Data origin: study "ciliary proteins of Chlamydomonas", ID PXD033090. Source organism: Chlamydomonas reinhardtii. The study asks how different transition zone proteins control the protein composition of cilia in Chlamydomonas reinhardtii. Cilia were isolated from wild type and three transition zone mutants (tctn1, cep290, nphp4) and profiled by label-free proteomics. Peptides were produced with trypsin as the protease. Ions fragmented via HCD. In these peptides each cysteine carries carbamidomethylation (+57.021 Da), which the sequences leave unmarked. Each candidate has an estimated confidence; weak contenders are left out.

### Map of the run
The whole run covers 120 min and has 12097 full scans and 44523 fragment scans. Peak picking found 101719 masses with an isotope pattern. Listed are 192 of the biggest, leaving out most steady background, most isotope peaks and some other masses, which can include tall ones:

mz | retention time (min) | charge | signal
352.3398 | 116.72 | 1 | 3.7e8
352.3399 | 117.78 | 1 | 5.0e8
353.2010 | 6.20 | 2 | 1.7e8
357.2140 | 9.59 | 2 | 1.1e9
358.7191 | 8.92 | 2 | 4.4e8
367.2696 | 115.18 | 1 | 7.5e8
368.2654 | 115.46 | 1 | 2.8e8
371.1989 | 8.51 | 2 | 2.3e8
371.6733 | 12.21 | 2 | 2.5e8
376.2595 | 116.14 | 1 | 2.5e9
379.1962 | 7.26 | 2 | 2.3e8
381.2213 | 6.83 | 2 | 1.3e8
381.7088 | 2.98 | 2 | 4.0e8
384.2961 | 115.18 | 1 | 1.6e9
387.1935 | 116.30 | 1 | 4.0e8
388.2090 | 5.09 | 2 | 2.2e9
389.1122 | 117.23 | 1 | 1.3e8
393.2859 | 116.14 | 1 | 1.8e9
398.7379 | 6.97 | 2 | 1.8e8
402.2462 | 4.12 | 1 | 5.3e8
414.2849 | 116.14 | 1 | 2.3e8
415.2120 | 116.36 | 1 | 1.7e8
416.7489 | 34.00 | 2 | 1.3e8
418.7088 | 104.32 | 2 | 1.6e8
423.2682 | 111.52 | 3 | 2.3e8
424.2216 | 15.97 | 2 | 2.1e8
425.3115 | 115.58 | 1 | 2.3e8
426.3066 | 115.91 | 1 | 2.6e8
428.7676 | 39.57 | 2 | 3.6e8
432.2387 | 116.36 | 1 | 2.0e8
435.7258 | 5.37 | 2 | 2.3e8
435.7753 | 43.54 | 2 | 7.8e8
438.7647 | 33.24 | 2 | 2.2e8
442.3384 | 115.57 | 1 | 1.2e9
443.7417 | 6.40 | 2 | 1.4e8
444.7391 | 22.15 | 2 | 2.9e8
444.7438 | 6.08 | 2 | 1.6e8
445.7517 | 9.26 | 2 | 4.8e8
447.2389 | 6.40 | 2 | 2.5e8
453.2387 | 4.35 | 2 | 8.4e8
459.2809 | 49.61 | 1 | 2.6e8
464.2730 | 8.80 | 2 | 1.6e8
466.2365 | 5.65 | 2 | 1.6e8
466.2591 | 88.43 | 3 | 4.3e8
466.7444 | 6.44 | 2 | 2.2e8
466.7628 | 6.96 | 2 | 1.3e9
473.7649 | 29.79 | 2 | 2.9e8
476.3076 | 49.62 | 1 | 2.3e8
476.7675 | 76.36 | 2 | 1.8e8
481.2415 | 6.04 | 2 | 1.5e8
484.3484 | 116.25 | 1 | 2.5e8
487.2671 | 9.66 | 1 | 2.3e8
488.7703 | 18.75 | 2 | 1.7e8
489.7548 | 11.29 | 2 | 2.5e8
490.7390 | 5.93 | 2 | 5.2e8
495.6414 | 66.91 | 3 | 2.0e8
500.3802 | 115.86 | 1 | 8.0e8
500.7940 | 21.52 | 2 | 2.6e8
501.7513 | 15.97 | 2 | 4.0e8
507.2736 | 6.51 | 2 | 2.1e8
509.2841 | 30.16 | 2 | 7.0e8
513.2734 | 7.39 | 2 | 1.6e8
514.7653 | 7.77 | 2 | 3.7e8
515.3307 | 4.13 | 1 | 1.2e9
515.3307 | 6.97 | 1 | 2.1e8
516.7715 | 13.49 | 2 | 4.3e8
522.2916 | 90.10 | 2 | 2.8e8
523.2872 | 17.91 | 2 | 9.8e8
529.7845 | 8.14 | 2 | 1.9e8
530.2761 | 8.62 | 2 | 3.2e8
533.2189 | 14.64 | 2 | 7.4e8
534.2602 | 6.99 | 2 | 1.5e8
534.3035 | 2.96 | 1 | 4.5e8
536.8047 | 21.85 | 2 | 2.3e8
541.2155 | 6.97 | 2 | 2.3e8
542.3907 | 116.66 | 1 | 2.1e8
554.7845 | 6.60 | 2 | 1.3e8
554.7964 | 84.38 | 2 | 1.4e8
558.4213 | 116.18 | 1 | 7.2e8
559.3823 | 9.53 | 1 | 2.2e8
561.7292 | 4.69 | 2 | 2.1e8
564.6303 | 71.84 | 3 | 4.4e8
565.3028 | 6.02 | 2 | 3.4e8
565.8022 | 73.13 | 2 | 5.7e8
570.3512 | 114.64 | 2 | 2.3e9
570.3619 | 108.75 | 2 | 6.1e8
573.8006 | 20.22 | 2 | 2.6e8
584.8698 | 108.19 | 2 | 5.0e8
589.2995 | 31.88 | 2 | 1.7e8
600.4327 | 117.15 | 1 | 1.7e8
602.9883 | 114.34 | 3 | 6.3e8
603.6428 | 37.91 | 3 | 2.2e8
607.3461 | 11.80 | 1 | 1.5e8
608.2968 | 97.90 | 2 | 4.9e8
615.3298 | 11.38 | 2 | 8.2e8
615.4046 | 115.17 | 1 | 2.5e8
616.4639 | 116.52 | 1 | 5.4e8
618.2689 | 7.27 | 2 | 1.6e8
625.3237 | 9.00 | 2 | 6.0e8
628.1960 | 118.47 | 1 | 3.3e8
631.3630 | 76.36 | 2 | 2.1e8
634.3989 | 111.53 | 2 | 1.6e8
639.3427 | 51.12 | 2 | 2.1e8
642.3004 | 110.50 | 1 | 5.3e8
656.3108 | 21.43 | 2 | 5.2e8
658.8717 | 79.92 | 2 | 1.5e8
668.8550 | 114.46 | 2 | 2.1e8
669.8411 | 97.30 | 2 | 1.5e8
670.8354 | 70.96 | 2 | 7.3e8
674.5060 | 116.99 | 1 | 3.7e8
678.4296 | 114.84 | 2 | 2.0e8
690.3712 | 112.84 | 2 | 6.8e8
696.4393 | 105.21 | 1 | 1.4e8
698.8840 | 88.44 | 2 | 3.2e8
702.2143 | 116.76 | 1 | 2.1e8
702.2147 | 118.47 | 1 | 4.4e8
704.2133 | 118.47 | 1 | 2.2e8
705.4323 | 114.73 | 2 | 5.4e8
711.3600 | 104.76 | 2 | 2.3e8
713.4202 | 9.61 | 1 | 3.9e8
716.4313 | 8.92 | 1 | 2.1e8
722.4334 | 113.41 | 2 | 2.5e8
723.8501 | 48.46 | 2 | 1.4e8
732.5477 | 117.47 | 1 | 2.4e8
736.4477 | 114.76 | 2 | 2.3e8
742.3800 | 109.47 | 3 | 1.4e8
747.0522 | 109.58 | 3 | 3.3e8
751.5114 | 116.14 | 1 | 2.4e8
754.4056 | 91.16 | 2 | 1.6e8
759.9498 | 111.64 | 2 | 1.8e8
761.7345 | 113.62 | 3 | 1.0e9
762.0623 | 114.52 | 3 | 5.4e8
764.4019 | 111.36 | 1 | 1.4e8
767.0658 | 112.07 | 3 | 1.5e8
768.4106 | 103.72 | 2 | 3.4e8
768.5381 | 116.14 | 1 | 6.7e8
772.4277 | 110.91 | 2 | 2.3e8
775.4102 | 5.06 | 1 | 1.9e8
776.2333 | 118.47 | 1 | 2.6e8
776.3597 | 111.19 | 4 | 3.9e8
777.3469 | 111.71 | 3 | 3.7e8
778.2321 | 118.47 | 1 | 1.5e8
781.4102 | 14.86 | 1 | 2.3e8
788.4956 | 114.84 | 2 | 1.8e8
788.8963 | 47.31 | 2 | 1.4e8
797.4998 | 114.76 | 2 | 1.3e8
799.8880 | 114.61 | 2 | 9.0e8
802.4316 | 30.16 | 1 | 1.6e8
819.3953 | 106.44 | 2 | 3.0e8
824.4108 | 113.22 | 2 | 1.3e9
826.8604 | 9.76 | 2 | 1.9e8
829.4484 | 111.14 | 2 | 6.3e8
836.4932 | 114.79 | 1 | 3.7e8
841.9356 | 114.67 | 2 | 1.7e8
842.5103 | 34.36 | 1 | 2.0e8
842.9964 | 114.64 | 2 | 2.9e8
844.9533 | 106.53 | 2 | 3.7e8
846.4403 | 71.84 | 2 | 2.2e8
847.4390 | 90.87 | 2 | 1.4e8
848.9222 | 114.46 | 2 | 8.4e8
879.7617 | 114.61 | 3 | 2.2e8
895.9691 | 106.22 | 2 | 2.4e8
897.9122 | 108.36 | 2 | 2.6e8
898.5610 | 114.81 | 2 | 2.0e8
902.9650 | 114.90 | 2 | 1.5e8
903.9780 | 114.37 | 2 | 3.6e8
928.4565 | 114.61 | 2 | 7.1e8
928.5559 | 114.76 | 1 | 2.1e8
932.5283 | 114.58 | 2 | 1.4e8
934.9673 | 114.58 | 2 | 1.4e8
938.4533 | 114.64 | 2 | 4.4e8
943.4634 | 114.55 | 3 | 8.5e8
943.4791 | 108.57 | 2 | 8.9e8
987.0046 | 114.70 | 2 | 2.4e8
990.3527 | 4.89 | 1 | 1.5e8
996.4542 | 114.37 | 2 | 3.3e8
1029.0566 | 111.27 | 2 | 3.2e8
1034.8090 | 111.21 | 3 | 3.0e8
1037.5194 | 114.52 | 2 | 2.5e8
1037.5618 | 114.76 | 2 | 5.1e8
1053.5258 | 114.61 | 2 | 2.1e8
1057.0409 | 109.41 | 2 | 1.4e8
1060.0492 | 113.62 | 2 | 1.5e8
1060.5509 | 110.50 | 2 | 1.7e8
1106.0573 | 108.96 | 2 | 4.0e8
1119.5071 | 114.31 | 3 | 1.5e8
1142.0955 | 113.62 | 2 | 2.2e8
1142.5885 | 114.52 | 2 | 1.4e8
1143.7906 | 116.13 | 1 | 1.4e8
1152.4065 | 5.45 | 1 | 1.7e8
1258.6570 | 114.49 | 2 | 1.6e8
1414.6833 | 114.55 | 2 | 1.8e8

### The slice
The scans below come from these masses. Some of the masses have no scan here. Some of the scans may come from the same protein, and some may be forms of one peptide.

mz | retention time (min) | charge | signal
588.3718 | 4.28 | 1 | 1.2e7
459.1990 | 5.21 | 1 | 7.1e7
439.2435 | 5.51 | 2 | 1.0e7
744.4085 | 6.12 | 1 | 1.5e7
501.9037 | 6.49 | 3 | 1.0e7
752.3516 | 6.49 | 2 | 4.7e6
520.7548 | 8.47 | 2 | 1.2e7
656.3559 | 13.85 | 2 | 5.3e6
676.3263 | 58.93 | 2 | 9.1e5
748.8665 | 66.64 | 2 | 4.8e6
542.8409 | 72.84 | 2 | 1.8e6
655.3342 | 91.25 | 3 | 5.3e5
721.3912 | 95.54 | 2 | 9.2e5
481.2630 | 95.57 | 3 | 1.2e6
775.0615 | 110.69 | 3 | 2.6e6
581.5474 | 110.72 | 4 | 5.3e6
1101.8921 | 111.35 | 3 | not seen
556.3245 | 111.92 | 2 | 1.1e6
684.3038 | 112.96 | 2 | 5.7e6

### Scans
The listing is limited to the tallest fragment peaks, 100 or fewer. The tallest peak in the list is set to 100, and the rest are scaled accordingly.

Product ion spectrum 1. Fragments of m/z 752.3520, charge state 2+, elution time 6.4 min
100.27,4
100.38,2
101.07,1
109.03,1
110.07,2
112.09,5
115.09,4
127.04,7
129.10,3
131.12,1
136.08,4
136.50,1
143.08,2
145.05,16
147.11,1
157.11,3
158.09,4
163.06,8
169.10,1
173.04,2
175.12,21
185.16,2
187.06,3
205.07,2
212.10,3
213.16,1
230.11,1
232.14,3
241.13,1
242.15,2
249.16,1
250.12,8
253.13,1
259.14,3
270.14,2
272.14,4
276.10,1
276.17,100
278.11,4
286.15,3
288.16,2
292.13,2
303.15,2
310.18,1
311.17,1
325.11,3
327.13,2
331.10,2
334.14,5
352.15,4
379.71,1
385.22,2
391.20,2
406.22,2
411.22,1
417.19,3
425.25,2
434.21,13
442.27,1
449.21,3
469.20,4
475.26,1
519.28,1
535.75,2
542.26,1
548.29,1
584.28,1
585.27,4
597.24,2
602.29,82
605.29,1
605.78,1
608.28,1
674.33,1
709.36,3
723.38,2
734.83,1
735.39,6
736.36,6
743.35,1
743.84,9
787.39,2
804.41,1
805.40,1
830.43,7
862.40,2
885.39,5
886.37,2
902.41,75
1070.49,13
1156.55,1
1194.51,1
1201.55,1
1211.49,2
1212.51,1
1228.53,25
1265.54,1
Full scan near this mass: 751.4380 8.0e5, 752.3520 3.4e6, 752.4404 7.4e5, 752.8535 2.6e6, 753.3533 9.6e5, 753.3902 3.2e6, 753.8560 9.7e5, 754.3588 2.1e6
Peak assignments: 175.12 [y1] | 276.17 [y2] | 391.20 [y3] | 602.29 [y5] | 1070.49 [y10] | 535.75 [y10 2+] | 278.11 [b2] | 434.21 [b3] | 787.39 [b7] | 902.41 [b8] | 1228.53 [b11] | 157.11 [y1-H2O] | 158.09 [y1-NH3] | 259.14 [y2-NH3] | 584.28 [y5-H2O] | 585.27 [y5-NH3] | 605.29 [y11-NH3 2+] | 417.19 [b3-NH3] | 885.39 [b8-NH3] | 250.12 [a2] | 406.22 [a3] | 743.35 [prec-H2O 2+] | 743.84 [prec-NH3 2+] | 115.09 [int(AA-CO)] | 143.08 [int(AA)] | 169.10 [int(PA)] | 212.10 [int(PN)] | 327.13 [int(NDP)] | 469.20 [int(PAAND)] | 112.09 [R-NH3 immonium] | 136.08 [Y immonium]
Call: NYRPAANDPNDTR
Reliability: almost certain
Close rivals: none found
From: Cilia- and flagella-associated protein 91 (CFAP91, A8IH47)

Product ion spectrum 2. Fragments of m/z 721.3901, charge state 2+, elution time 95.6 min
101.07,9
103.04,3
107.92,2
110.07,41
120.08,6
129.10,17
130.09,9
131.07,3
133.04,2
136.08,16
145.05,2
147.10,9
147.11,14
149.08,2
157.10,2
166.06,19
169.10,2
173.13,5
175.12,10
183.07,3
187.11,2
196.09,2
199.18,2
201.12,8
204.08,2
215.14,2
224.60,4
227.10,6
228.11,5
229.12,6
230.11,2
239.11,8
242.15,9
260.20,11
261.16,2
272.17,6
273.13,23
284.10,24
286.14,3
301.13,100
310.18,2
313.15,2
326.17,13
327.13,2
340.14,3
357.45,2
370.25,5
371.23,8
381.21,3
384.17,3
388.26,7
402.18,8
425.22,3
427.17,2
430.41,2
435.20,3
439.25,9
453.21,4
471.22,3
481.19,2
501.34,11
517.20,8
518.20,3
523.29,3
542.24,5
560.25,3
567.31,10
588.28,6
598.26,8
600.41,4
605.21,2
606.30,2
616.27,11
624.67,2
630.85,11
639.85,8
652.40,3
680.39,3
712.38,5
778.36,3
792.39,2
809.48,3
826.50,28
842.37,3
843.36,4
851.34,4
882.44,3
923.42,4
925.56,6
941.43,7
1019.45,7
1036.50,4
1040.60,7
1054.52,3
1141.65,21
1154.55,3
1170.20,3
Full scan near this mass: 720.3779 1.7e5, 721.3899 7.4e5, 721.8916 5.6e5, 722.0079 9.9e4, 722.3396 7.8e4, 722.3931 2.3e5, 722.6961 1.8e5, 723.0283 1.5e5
Peak assignments: 147.11 [y1] | 260.20 [y2] | 388.26 [y3] | 501.34 [y4] | 600.41 [y5] | 826.50 [y7] | 1040.60 [y9] | 1141.65 [y10] | 639.85 [y11 2+] | 301.13 [b2] | 402.18 [b3] | 517.20 [b4] | 616.27 [b5] | 842.37 [b7] | 941.43 [b8] | 471.22 [b8 2+] | 1054.52 [b9] | 129.10 [y1-H2O] | 130.09 [y1-NH3] | 370.25 [y3-H2O] | 371.23 [y3-NH3] | 809.48 [y7-NH3] | 630.85 [y11-H2O 2+] | 384.17 [b3-H2O] | 598.26 [b5-H2O] | 923.42 [b8-H2O] | 1036.50 [b9-H2O] | 273.13 [a2] | 588.28 [a5] | 712.38 [prec-H2O 2+] | 201.12 [int(EV-CO)] | 227.10 [int(PE)] | 229.12 [int(EV)] | 239.11 [int(HT)] | 242.15 [int(LQ)] | 326.17 [int(VPE)] | 439.25 [int(PEVL)] | 453.21 [int(HTDV)] | 567.31 [int(PEVLQ)] | 101.07 [Q immonium] | 110.07 [H immonium] | 136.08 [Y immonium]
Call: YHTDVPEVLQLK
Reliability: almost certain
Close rivals: none found
From: Cilia- and flagella-associated protein 91 (CFAP91, A8IH47)

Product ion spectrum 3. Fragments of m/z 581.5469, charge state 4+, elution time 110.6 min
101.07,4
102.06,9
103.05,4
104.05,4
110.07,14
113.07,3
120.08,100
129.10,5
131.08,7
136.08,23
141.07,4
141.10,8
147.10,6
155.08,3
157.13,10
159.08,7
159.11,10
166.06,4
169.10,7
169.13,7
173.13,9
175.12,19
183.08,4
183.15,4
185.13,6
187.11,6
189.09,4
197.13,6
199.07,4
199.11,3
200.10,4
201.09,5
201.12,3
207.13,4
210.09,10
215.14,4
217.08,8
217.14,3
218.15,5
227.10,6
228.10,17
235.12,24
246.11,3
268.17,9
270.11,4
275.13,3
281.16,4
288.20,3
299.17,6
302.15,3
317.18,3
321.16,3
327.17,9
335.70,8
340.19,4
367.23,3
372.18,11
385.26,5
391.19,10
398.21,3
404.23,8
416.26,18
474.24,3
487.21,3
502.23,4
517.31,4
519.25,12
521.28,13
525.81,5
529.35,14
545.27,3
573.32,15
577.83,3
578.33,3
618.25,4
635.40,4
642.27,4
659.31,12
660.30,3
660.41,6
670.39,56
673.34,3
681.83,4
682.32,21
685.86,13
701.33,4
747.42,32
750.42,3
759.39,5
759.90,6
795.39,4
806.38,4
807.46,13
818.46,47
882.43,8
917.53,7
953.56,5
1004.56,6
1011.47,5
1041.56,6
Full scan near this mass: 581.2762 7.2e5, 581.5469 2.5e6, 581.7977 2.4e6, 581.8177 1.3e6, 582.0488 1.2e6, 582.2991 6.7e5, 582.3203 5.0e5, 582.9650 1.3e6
Peak assignments: 175.12 [y1] | 288.20 [y2] | 670.39 [y6] | 335.70 [y6 2+] | 404.23 [y7 2+] | 1041.56 [y9] | 521.28 [y9 2+] | 577.83 [y10 2+] | 685.86 [y12 2+] | 759.39 [y13 2+] | 169.10 [b2] | 268.17 [b3] | 545.27 [b5] | 659.31 [b6] | 806.38 [b7] | 141.10 [a2] | 340.19 [int(ELP)] | 372.18 [int(PHH)] | 474.24 [int(PVYN)] | 102.06 [E immonium] | 110.07 [H immonium] | 120.08 [F immonium] | 136.08 [Y immonium] | 578.33 [y10 2+ isotope] | 759.90 [y13 2+ isotope]
Call: APVYNNFFSELPHHPPSTLR
Reliability: almost certain
Close rivals: none found
From: Cilia- and flagella-associated protein 91 (CFAP91, A8IH47)
Likely also present: GTSVASMLGALR, 2+, precursor 581.82. Ions: 159.08 [b2] | 246.11 [b3] | 416.26 [y4] | 529.35 [y5] | 747.42 [y7] | 818.46 [y8] | 917.53 [y9] | 1004.56 [y10]

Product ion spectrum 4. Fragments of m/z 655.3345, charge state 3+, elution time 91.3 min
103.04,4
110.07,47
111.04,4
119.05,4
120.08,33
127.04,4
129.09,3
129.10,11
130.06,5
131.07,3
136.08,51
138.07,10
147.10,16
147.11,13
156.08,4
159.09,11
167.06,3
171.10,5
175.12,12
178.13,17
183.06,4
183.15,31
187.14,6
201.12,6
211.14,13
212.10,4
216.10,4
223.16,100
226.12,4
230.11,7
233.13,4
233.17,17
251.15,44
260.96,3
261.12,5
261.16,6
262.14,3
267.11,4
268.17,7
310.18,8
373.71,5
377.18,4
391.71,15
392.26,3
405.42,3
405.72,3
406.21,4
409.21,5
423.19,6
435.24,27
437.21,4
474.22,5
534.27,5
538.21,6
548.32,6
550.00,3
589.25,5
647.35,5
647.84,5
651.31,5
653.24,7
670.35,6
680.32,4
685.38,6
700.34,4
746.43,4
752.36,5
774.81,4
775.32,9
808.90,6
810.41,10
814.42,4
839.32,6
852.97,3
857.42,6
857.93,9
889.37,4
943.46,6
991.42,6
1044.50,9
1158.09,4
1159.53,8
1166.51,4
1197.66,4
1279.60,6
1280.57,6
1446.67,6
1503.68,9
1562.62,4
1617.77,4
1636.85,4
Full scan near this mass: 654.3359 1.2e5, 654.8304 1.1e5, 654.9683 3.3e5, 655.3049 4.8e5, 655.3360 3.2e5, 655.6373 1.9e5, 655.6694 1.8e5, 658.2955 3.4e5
Peak assignments: 175.12 [y1] | 435.24 [y3] | 548.32 [y4] | 685.38 [y5] | 814.42 [y6] | 943.46 [y7] | 1044.50 [y8] | 1159.53 [y9] | 680.32 [y11 2+] | 1446.67 [y12] | 1503.68 [y13] | 752.36 [y13 2+] | 808.90 [y14 2+] | 857.42 [y15 2+] | 251.15 [b2] | 1279.60 [b12] | 223.16 [a2] | 183.15 [int(IP-CO)] | 201.12 [int(SL)] | 211.14 [int(IP)] | 233.13 [int(PY-CO)] | 261.12 [int(PY)] | 267.11 [int(EH)] | 268.17 [int(PLG)] | 110.07 [H immonium] | 136.08 [Y immonium] | 857.93 [y15 2+ isotope]
Call: HIPLGSSLDTEEHLPYR
Reliability: almost certain
Close rivals: none found
From: Phospholipid-transporting ATPase (CHLRE_12g536050v5, A0A2K3D566)

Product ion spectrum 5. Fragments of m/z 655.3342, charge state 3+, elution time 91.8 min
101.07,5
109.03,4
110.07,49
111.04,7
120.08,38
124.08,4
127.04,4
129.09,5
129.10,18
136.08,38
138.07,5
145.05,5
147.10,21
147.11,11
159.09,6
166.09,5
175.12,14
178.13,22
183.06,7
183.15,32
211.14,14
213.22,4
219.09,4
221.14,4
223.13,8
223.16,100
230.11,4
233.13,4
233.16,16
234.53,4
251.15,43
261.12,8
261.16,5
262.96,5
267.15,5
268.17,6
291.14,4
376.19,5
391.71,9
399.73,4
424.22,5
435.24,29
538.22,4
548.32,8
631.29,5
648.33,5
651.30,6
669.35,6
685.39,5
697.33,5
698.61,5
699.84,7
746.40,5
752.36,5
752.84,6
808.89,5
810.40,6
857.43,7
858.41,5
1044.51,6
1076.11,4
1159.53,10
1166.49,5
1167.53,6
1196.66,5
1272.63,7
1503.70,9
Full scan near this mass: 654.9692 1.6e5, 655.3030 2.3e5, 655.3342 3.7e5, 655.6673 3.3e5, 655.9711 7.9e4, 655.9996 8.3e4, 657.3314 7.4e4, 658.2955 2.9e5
The same precursor as scan 4. Shared peaks include scan 4's y4, y5, y8, y9, y13, y13 2+, y14 2+ and y15 2+.
Peak assignments: 175.12 [y1] | 435.24 [y3] | 548.32 [y4] | 685.39 [y5] | 1044.51 [y8] | 1159.53 [y9] | 1272.63 [y10] | 1503.70 [y13] | 752.36 [y13 2+] | 808.89 [y14 2+] | 857.43 [y15 2+] | 251.15 [b2] | 699.84 [b13-H2O 2+] | 223.16 [a2] | 183.15 [int(IP-CO)] | 211.14 [int(IP)] | 233.13 [int(PY-CO)] | 261.12 [int(PY)] | 268.17 [int(PLG)] | 110.07 [H immonium] | 136.08 [Y immonium]
Call: HIPLGSSLDTEEHLPYR
Reliability: almost certain
Close rivals: none found
From: Phospholipid-transporting ATPase (CHLRE_12g536050v5, A0A2K3D566)

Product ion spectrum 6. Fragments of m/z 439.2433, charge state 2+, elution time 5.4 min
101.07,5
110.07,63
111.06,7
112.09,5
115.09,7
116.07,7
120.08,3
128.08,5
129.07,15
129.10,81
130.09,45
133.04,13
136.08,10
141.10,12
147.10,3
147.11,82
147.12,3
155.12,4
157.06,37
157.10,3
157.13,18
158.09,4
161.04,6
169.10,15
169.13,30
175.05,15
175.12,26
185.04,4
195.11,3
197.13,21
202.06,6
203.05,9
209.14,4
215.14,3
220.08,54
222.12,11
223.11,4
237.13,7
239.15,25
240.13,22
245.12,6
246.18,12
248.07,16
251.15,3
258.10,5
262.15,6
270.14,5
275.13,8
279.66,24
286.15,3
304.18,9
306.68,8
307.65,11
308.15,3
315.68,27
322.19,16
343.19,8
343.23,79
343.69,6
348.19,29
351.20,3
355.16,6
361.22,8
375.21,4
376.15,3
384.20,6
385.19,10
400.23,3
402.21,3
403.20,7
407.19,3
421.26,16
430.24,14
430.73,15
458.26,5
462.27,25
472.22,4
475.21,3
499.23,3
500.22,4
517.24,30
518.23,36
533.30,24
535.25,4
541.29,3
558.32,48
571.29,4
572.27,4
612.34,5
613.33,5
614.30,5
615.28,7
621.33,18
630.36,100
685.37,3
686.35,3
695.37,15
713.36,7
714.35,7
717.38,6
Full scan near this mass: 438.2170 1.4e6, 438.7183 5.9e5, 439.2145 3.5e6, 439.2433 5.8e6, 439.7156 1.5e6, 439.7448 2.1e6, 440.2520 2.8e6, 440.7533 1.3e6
Peak assignments: 147.11 [y1] | 246.18 [y2] | 343.23 [y3] | 458.26 [y4] | 621.33 [y5] | 535.25 [b4] | 129.10 [y1-H2O] | 130.09 [y1-NH3] | 239.15 [b2-H2O] | 240.13 [b2-NH3] | 402.21 [b3-H2O] | 403.20 [b3-NH3] | 517.24 [b4-H2O] | 518.23 [b4-NH3] | 614.30 [b5-H2O] | 615.28 [b5-NH3] | 307.65 [b5-H2O 2+] | 713.36 [b6-H2O] | 714.35 [b6-NH3] | 101.07 [a1] | 430.24 [prec-H2O 2+] | 430.73 [prec-NH3 2+] | 376.15 [int(YDP)] | 407.19 [int(KYD)] | 475.21 [int(YDPV)] | 136.08 [Y immonium]
Call: QKYDPVK
Reliability: almost certain
Close rivals: none found
From: Mr19,000 outer arm dynein light chain (CHLRE_12g527750v5, O04355)

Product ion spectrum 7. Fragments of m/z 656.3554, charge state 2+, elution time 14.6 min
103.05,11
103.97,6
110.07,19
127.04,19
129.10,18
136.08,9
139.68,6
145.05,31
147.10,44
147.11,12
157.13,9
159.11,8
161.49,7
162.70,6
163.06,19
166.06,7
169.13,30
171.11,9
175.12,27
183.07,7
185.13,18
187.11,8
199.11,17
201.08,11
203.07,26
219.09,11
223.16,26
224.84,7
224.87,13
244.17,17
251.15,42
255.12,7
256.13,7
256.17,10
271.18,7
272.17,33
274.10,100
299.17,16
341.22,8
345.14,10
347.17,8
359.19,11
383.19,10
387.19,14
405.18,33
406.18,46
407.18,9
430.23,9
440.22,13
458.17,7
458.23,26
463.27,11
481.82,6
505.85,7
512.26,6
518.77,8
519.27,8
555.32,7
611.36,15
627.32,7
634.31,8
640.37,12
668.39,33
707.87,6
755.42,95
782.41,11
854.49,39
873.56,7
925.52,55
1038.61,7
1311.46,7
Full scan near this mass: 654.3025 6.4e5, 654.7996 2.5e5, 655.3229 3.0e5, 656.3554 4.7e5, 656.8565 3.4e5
Peak assignments: 147.11 [y1] | 244.17 [y2] | 611.36 [y5] | 668.39 [y6] | 755.42 [y7] | 854.49 [y8] | 925.52 [y9] | 463.27 [y9 2+] | 1038.61 [y10] | 555.32 [y11 2+] | 203.07 [b2] | 274.10 [b3] | 387.19 [b4] | 458.23 [b5] | 129.10 [y1-H2O] | 440.22 [b5-H2O] | 359.19 [a4] | 430.23 [a5] | 256.17 [int(ALA)]
Call: SDALAVSGPNRPK
Reliability: almost certain
Close rivals: none found
From: Cilia- and flagella-associated protein 91 (CFAP91, A8IH47)

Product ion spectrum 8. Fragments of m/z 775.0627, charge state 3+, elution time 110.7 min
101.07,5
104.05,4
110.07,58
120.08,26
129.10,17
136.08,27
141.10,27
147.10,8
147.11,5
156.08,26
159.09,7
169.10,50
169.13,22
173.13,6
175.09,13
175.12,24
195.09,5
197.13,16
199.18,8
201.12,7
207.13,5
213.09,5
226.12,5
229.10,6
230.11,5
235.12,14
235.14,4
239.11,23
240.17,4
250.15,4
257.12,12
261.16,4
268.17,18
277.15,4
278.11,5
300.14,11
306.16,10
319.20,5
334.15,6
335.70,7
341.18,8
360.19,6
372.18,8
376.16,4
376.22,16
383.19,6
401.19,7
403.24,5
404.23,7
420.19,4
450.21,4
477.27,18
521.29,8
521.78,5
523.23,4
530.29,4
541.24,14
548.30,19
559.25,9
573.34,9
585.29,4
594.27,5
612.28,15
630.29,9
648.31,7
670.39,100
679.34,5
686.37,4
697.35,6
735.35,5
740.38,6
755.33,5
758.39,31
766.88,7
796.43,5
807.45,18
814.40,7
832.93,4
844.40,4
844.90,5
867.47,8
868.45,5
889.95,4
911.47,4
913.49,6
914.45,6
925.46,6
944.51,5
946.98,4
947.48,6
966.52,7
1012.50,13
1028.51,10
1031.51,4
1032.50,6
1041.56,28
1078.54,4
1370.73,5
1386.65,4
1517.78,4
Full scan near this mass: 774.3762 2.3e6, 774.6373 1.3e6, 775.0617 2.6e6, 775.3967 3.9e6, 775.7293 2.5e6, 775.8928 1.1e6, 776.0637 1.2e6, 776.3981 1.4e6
Same neutral mass as scan 3, at another charge and at about the same time. Shared peaks include scan 3's b2, b3, y1, y6, y6 2+, y7 2+, y9 and y9 2+.
Peak assignments: 175.12 [y1] | 573.34 [y5] | 670.39 [y6] | 335.70 [y6 2+] | 807.45 [y7] | 404.23 [y7 2+] | 944.51 [y8] | 1041.56 [y9] | 521.29 [y9 2+] | 1370.73 [y12] | 1517.78 [y13] | 832.93 [y14 2+] | 889.95 [y15 2+] | 946.98 [y16 2+] | 1028.51 [y17 2+] | 169.10 [b2] | 268.17 [b3] | 250.15 [b3-H2O] | 141.10 [a2] | 240.17 [a3] | 169.13 [int(PV-CO)] | 197.13 [int(PV)] | 207.13 [int(PH-CO)] | 229.10 [int(NN)] | 235.12 [int(PH)] | 278.11 [int(YN)] | 360.19 [int(PVY)] | 372.18 [int(PHH)] | 376.16 [int(NNF)] | 523.23 [int(NNFF)] | 735.35 [int(PVYNNF)] | 110.07 [H immonium] | 120.08 [F immonium] | 136.08 [Y immonium]
Call: APVYNNFFSELPHHPPSTLR
Reliability: almost certain
Close rivals: none found
From: Cilia- and flagella-associated protein 91 (CFAP91, A8IH47)

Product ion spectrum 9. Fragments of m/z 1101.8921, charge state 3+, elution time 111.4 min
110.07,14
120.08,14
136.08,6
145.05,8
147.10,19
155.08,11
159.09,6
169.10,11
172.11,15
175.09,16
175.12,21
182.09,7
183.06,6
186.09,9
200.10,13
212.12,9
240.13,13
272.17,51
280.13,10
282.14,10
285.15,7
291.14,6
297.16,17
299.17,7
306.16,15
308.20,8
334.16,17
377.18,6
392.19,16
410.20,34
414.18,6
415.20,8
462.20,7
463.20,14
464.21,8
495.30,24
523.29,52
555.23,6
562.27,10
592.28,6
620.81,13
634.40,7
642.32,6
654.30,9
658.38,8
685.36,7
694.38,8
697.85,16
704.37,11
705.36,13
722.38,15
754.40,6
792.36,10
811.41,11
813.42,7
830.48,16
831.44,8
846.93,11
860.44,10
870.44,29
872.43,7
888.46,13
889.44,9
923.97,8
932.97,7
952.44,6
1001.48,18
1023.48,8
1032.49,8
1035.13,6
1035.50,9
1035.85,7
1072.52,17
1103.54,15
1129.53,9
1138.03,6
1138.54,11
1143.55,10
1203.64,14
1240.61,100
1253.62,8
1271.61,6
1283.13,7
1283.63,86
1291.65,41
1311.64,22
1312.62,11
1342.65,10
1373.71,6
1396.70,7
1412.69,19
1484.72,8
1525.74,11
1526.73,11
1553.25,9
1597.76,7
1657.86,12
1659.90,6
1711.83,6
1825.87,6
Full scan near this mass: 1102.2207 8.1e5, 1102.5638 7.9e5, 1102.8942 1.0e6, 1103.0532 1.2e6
Peak assignments: 175.12 [y1] | 272.17 [y2] | 685.36 [y7] | 813.42 [y9] | 870.44 [y10] | 1001.48 [y11] | 1072.52 [y12] | 1143.55 [y13] | 1240.61 [y14] | 620.81 [y14 2+] | 1311.64 [y15] | 1412.69 [y16] | 1597.76 [y18] | 1825.87 [y20] | 1138.03 [y24 2+] | 1291.65 [y27 2+] | 200.10 [b2] | 297.16 [b3] | 722.38 [b7] | 306.16 [y6-NH3 2+] | 697.85 [y16-H2O 2+] | 846.93 [y19-H2O 2+] | 1129.53 [y24-NH3 2+] | 1283.13 [y27-NH3 2+] | 182.09 [b2-H2O] | 280.13 [b3-NH3] | 377.18 [b4-NH3] | 592.28 [b6-NH3] | 704.37 [b7-H2O] | 705.36 [b7-NH3] | 172.11 [a2] | 694.38 [a7] | 169.10 [int(AP)] | 186.09 [int(NA)] | 240.13 [int(APA)] | 282.14 [int(PPS)] | 285.15 [int(GGLG)] | 299.17 [int(LNA)] | 308.20 [int(LPP)] | 410.20 [int(PPSQ)] | 523.29 [int(PPSQL)] | 110.07 [H immonium] | 1138.54 [y24 2+ isotope]
Call: QAPPSQLPPLPSHQDLNATAPAAMGGAGGLGEPR
Reliability: almost certain
Close rivals: none found
From: Cilia- and flagella-associated protein 91 (CFAP91, A8IH47)

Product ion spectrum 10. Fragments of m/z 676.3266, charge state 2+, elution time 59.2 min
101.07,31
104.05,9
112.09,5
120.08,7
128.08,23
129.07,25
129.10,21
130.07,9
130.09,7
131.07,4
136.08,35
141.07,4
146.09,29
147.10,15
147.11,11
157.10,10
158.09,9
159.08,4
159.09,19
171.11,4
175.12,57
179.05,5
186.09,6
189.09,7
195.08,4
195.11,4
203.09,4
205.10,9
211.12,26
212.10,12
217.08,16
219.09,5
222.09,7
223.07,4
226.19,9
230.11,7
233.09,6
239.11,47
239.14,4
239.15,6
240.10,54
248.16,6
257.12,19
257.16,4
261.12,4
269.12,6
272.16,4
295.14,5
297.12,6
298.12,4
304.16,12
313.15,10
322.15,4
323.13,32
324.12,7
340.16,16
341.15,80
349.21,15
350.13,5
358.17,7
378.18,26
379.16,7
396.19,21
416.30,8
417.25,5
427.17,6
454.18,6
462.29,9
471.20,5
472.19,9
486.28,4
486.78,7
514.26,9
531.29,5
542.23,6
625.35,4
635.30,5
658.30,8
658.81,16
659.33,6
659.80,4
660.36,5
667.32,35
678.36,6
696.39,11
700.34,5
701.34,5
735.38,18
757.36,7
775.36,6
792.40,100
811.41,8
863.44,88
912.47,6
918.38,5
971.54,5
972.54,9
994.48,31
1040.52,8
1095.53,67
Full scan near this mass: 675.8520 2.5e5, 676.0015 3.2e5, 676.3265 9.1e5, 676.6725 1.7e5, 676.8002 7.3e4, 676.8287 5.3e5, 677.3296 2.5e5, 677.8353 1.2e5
Peak assignments: 175.12 [y1] | 304.16 [y2] | 417.25 [y3] | 531.29 [y4] | 678.36 [y5] | 735.38 [y6] | 792.40 [y7] | 863.44 [y8] | 994.48 [y9] | 1095.53 [y10] | 257.12 [b2] | 358.17 [b3] | 158.09 [y1-NH3] | 514.26 [y4-NH3] | 239.11 [b2-H2O] | 240.10 [b2-NH3] | 340.16 [b3-H2O] | 341.15 [b3-NH3] | 471.20 [b4-H2O] | 472.19 [b4-NH3] | 542.23 [b5-H2O] | 918.38 [b9-NH3] | 101.07 [a1] | 667.32 [prec-H2O 2+] | 129.07 [int(AG)] | 186.09 [int(AGG)] | 203.09 [int(MA)] | 205.10 [int(TM-CO)] | 212.10 [int(QT-H2O)] | 230.11 [int(QT)] | 233.09 [int(TM)] | 104.05 [M immonium] | 112.09 [R-NH3 immonium] | 120.08 [F immonium]
Call: QQTMAGGFNIER
Reliability: almost certain
Close rivals: none found
From: Cilia- and flagella-associated protein 91 (CFAP91, A8IH47)
Likely also present: KQQEWGTQGATDAYLTTK, 3+, precursor 676.00. Ions: 147.11 [y1] | 248.16 [y2] | 257.16 [b2] | 349.21 [y3] | 462.29 [y4] | 625.35 [y5] | 696.39 [y6] | 757.36 [b6] | 811.41 [y7] | 912.47 [y8]

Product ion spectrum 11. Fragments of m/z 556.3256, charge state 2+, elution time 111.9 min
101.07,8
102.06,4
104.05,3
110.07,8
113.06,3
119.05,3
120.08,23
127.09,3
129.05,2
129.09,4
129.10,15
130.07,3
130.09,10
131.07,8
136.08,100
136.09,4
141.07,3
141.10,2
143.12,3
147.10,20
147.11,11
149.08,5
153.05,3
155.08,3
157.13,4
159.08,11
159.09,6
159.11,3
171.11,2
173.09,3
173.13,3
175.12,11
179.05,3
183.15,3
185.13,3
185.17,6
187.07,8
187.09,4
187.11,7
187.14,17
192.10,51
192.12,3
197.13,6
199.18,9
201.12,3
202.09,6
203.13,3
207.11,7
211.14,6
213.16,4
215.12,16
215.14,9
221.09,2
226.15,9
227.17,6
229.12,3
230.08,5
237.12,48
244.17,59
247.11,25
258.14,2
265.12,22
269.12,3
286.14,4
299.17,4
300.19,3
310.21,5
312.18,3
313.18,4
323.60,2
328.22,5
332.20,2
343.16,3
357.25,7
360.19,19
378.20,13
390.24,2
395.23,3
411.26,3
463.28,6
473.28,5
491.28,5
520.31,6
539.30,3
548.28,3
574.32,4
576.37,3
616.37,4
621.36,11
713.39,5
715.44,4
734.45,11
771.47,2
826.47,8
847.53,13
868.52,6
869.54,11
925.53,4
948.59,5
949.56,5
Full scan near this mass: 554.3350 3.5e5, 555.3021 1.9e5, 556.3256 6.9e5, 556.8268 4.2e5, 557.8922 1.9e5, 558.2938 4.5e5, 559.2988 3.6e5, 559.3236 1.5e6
Peak assignments: 147.11 [y1] | 244.17 [y2] | 357.25 [y3] | 520.31 [y4] | 621.36 [y5] | 734.45 [y6] | 847.53 [y7] | 265.12 [b2] | 378.20 [b3] | 491.28 [b4] | 129.10 [y1-H2O] | 130.09 [y1-NH3] | 226.15 [y2-H2O] | 247.11 [b2-H2O] | 360.19 [b3-H2O] | 473.28 [b4-H2O] | 574.32 [b5-H2O] | 237.12 [a2] | 183.15 [int(LP-CO)] | 187.14 [int(TL-CO)] | 197.13 [int(TL-H2O)] | 199.18 [int(LL-CO)] | 211.14 [int(LP)] | 215.14 [int(TL)] | 227.17 [int(LL)] | 310.21 [int(TLL-H2O)] | 328.22 [int(TLL)] | 136.08 [Y immonium]
Call: YTLLTYLPK
Reliability: almost certain
Close rivals: none found
From: Phospholipid-transporting ATPase (CHLRE_12g536050v5, A0A2K3D566)

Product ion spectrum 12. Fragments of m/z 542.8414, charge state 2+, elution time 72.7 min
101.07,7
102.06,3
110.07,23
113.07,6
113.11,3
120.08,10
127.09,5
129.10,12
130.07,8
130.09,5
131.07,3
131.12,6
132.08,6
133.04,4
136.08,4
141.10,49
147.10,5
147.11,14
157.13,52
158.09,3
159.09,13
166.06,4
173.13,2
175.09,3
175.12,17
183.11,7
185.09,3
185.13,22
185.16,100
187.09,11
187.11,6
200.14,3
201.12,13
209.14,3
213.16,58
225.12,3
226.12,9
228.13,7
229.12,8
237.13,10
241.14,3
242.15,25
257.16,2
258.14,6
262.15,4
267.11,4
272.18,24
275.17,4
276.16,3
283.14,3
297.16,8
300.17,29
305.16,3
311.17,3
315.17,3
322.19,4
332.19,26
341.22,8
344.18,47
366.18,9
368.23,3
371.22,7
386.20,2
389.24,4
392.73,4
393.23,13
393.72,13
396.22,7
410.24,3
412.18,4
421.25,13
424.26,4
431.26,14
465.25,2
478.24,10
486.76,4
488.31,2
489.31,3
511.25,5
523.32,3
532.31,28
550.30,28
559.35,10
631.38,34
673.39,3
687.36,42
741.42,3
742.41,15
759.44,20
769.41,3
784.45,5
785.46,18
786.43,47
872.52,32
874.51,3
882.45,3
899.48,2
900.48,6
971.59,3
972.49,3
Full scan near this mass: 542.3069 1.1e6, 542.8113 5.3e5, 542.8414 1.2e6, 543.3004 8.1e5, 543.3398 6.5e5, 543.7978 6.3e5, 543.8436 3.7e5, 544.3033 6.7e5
Peak assignments: 147.11 [y1] | 275.17 [y2] | 332.19 [y3] | 431.26 [y4] | 532.31 [y5] | 631.38 [y6] | 759.44 [y7] | 872.52 [y8] | 971.59 [y9] | 213.16 [b2] | 129.10 [y1-H2O] | 130.09 [y1-NH3] | 257.16 [y2-H2O] | 258.14 [y2-NH3] | 315.17 [y3-NH3] | 741.42 [y7-H2O] | 742.41 [y7-NH3] | 371.22 [y7-H2O 2+] | 185.16 [a2] | 341.22 [int(VIQ)] | 386.20 [int(TVGQ)] | 101.07 [Q immonium]
Call: LVIQVTVGQK
Reliability: almost certain
Close rivals: none found
From: Mr19,000 outer arm dynein light chain (CHLRE_12g527750v5, O04355)
Likely also present: LWVHEVFR, 2+, precursor 543.30. Ions: 175.12 [y1] | 300.17 [b2] | 322.19 [y2] | 421.25 [y3] | 550.30 [y4] | 687.36 [y5] | 786.43 [y6]

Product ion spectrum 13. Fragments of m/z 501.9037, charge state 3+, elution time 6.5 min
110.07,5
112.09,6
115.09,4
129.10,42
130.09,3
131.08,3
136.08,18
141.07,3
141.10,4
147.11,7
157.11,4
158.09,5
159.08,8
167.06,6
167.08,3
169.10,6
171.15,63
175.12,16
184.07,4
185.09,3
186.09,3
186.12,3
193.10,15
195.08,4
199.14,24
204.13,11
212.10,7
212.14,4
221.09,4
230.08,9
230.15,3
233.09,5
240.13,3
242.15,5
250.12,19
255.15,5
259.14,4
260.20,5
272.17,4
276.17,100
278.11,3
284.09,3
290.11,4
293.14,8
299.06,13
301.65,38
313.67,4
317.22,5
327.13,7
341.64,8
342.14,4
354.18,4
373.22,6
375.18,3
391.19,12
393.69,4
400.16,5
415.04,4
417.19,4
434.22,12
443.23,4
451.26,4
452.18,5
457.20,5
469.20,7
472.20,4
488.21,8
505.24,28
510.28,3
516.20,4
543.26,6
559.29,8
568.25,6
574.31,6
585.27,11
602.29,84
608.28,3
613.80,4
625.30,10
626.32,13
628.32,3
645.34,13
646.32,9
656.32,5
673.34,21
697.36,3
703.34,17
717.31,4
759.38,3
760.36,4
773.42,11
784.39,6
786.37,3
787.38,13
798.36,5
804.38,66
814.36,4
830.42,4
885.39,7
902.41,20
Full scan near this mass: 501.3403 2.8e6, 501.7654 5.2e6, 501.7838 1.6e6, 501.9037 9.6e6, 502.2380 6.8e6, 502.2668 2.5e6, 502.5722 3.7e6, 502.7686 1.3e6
Same neutral mass as scan 1, at another charge and at about the same time. The peaks in common include scan 1's b2, b3, b7, b8, y1, y2, y3 and y5.
Peak assignments: 175.12 [y1] | 276.17 [y2] | 391.19 [y3] | 505.24 [y4] | 602.29 [y5] | 301.65 [y5 2+] | 717.31 [y6] | 613.80 [y11 2+] | 278.11 [b2] | 434.22 [b3] | 673.34 [b6] | 787.38 [b7] | 902.41 [b8] | 157.11 [y1-H2O] | 158.09 [y1-NH3] | 259.14 [y2-NH3] | 488.21 [y4-NH3] | 293.14 [y5-NH3 2+] | 417.19 [b3-NH3] | 656.32 [b6-NH3] | 885.39 [b8-NH3] | 250.12 [a2] | 645.34 [a6] | 141.10 [int(PA-CO)] | 169.10 [int(PA)] | 186.09 [int(AN)] | 212.10 [int(PN)] | 230.08 [int(ND)] | 240.13 [int(PAA)] | 327.13 [int(NDP)] | 354.18 [int(PAAN)] | 469.20 [int(PAAND)] | 112.09 [R-NH3 immonium] | 136.08 [Y immonium]
Call: NYRPAANDPNDTR
Reliability: almost certain
Close rivals: none found
From: Cilia- and flagella-associated protein 91 (CFAP91, A8IH47)

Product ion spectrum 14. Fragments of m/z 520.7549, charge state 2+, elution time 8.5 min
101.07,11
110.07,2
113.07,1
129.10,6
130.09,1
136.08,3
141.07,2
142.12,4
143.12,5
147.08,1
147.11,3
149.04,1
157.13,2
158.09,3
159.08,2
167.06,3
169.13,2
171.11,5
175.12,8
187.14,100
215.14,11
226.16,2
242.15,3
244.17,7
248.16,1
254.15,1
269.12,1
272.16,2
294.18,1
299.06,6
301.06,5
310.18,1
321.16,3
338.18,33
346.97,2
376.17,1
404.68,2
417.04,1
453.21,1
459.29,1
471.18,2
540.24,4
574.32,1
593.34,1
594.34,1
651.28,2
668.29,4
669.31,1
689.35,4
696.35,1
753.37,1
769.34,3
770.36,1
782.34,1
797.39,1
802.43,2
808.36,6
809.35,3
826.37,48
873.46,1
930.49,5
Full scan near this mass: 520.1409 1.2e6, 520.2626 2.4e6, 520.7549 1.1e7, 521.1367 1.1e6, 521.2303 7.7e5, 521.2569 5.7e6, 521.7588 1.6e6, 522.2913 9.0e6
Peak assignments: 175.12 [y1] | 338.18 [y2] | 453.21 [y3] | 540.24 [y4] | 668.29 [y5] | 769.34 [y6] | 826.37 [y7] | 215.14 [b2] | 272.16 [b3] | 158.09 [y1-NH3] | 321.16 [y2-NH3] | 651.28 [y5-NH3] | 376.17 [y6-H2O 2+] | 808.36 [y7-H2O] | 809.35 [y7-NH3] | 404.68 [y7-H2O 2+] | 254.15 [b3-H2O] | 187.14 [a2] | 244.17 [a3] | 141.07 [int(GT-H2O)] | 143.12 [int(IG-CO)] | 159.08 [int(GT)] | 171.11 [int(IG)] | 101.07 [Q immonium] | 136.08 [Y immonium]
Call: TIGTQSDYR
Reliability: almost certain
Close rivals: none found
From: Cilia- and flagella-associated protein 91 (CFAP91, A8IH47)

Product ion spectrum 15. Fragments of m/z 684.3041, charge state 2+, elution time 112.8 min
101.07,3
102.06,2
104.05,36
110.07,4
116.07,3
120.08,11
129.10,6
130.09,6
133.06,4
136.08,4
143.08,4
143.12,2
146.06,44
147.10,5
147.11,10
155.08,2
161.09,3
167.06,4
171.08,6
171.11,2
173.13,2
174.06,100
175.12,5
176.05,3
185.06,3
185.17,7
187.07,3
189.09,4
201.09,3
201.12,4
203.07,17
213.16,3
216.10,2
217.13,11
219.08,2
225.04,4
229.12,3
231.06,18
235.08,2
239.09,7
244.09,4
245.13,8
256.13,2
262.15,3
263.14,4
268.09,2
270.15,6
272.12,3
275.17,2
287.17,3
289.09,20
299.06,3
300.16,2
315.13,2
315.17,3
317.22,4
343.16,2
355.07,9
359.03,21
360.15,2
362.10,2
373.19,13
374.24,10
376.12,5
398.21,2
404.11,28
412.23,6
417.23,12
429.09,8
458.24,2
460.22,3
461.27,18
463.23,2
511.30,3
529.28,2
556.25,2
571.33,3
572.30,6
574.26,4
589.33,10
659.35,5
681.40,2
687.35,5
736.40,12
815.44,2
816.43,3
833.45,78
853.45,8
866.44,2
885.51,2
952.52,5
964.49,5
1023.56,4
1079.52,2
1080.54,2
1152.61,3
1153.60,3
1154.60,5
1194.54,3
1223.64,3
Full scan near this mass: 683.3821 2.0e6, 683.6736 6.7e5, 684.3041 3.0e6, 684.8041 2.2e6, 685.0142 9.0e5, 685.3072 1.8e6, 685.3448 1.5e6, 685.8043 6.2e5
Peak assignments: 147.11 [y1] | 317.22 [y3] | 374.24 [y4] | 461.27 [y5] | 589.33 [y6] | 736.40 [y7] | 833.45 [y8] | 417.23 [y8 2+] | 964.49 [y9] | 1079.52 [y10] | 1194.54 [y11] | 174.06 [b1] | 289.09 [b2] | 404.11 [b3] | 129.10 [y1-H2O] | 130.09 [y1-NH3] | 571.33 [y6-H2O] | 572.30 [y6-NH3] | 815.44 [y8-H2O] | 816.43 [y8-NH3] | 146.06 [a1] | 376.12 [a3] | 143.12 [int(GI-CO)] | 171.11 [int(GI)] | 203.07 [int(DD-CO)] | 216.10 [int(QS)] | 217.13 [int(PF-CO)] | 231.06 [int(DD)] | 245.13 [int(PF)] | 315.17 [int(SGGI)] | 362.10 [int(DDM)] | 373.19 [int(PFQ)] | 460.22 [int(PFQS)] | 574.26 [int(PFQSGG)] | 101.07 [Q immonium] | 104.05 [M immonium] | 120.08 [F immonium]
Call: (+42.01)-MDDMPFQSGGIK
Reliability: almost certain
Close rivals: none found
From: Mr19,000 outer arm dynein light chain (CHLRE_12g527750v5, O04355)
Likely also present: STVEAAGDVAEAVGDAVVHGAK, 3+, precursor 685.01. Ions: 189.09 [b2] | 275.17 [y3] | 412.23 [y4] | 511.30 [y5] | 681.40 [y7] | 853.45 [y9] | 952.52 [y10] | 1023.56 [y11] | 1223.64 [y13]

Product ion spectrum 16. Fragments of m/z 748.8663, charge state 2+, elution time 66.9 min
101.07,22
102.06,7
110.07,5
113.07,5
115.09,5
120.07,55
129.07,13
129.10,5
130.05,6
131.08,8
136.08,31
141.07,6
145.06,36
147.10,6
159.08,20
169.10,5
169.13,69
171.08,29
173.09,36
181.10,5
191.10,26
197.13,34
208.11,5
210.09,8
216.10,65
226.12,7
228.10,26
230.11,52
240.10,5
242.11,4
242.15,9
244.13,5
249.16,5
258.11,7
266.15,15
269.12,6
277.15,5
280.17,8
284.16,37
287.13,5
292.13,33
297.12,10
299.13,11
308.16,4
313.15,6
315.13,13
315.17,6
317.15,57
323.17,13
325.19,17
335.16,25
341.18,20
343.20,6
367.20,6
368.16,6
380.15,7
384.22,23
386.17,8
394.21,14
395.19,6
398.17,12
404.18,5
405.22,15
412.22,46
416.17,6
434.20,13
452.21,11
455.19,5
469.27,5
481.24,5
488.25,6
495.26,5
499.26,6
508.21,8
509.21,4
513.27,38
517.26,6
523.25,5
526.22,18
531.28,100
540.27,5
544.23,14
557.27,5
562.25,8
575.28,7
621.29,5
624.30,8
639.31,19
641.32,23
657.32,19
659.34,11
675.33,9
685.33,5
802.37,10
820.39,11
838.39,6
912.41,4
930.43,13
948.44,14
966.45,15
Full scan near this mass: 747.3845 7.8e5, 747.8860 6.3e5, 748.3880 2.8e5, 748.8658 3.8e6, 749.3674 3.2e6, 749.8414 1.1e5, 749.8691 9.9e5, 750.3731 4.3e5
Peak assignments: -
Call: no confident match

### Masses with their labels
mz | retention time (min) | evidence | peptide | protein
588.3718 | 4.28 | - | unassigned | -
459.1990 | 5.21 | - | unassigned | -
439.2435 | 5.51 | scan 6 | QKYDPVK | Mr19,000 outer arm dynein light chain (O04355)
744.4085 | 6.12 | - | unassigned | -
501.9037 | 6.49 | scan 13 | NYRPAANDPNDTR | CFAP91
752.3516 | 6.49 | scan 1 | NYRPAANDPNDTR | CFAP91
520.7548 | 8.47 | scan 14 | TIGTQSDYR | CFAP91
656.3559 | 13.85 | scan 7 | SDALAVSGPNRPK | CFAP91
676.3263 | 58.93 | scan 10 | QQTMAGGFNIER | CFAP91
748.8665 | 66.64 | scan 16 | unassigned | -
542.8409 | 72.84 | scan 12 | LVIQVTVGQK | Mr19,000 outer arm dynein light chain (O04355)
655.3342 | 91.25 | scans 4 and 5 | HIPLGSSLDTEEHLPYR | Phospholipid-transporting ATPase (A0A2K3D566)
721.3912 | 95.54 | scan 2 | YHTDVPEVLQLK | CFAP91
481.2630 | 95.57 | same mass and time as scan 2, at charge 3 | YHTDVPEVLQLK | CFAP91
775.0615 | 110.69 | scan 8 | APVYNNFFSELPHHPPSTLR | CFAP91
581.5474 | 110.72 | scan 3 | APVYNNFFSELPHHPPSTLR | CFAP91
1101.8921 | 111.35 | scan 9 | QAPPSQLPPLPSHQDLNATAPAAMGGAGGLGEPR | CFAP91
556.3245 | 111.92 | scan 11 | YTLLTYLPK | Phospholipid-transporting ATPase (A0A2K3D566)
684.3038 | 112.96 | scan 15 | (+42.01)-MDDMPFQSGGIK | Mr19,000 outer arm dynein light chain (O04355)

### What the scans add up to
- Scans 1, 2, 3, 7, 8, 9, 10, 13 and 14: 7 peptides of Cilia- and flagella-associated protein 91 (CFAP91, A8IH47). These scans cover residues 27-58, 72-84, 87-99, 115-148, 151-159 and 191-202 of its 1029 residues.
- Scans 4, 5 and 11: 2 peptides of Phospholipid-transporting ATPase (CHLRE_12g536050v5, A0A2K3D566). These scans cover residues 19-35 and 44-52 of its 1667 residues.
- Scans 6, 12 and 15: 3 peptides of Mr19,000 outer arm dynein light chain (CHLRE_12g527750v5, O04355). These scans cover residues 1-12, 53-59 and 85-94 of its 136 residues.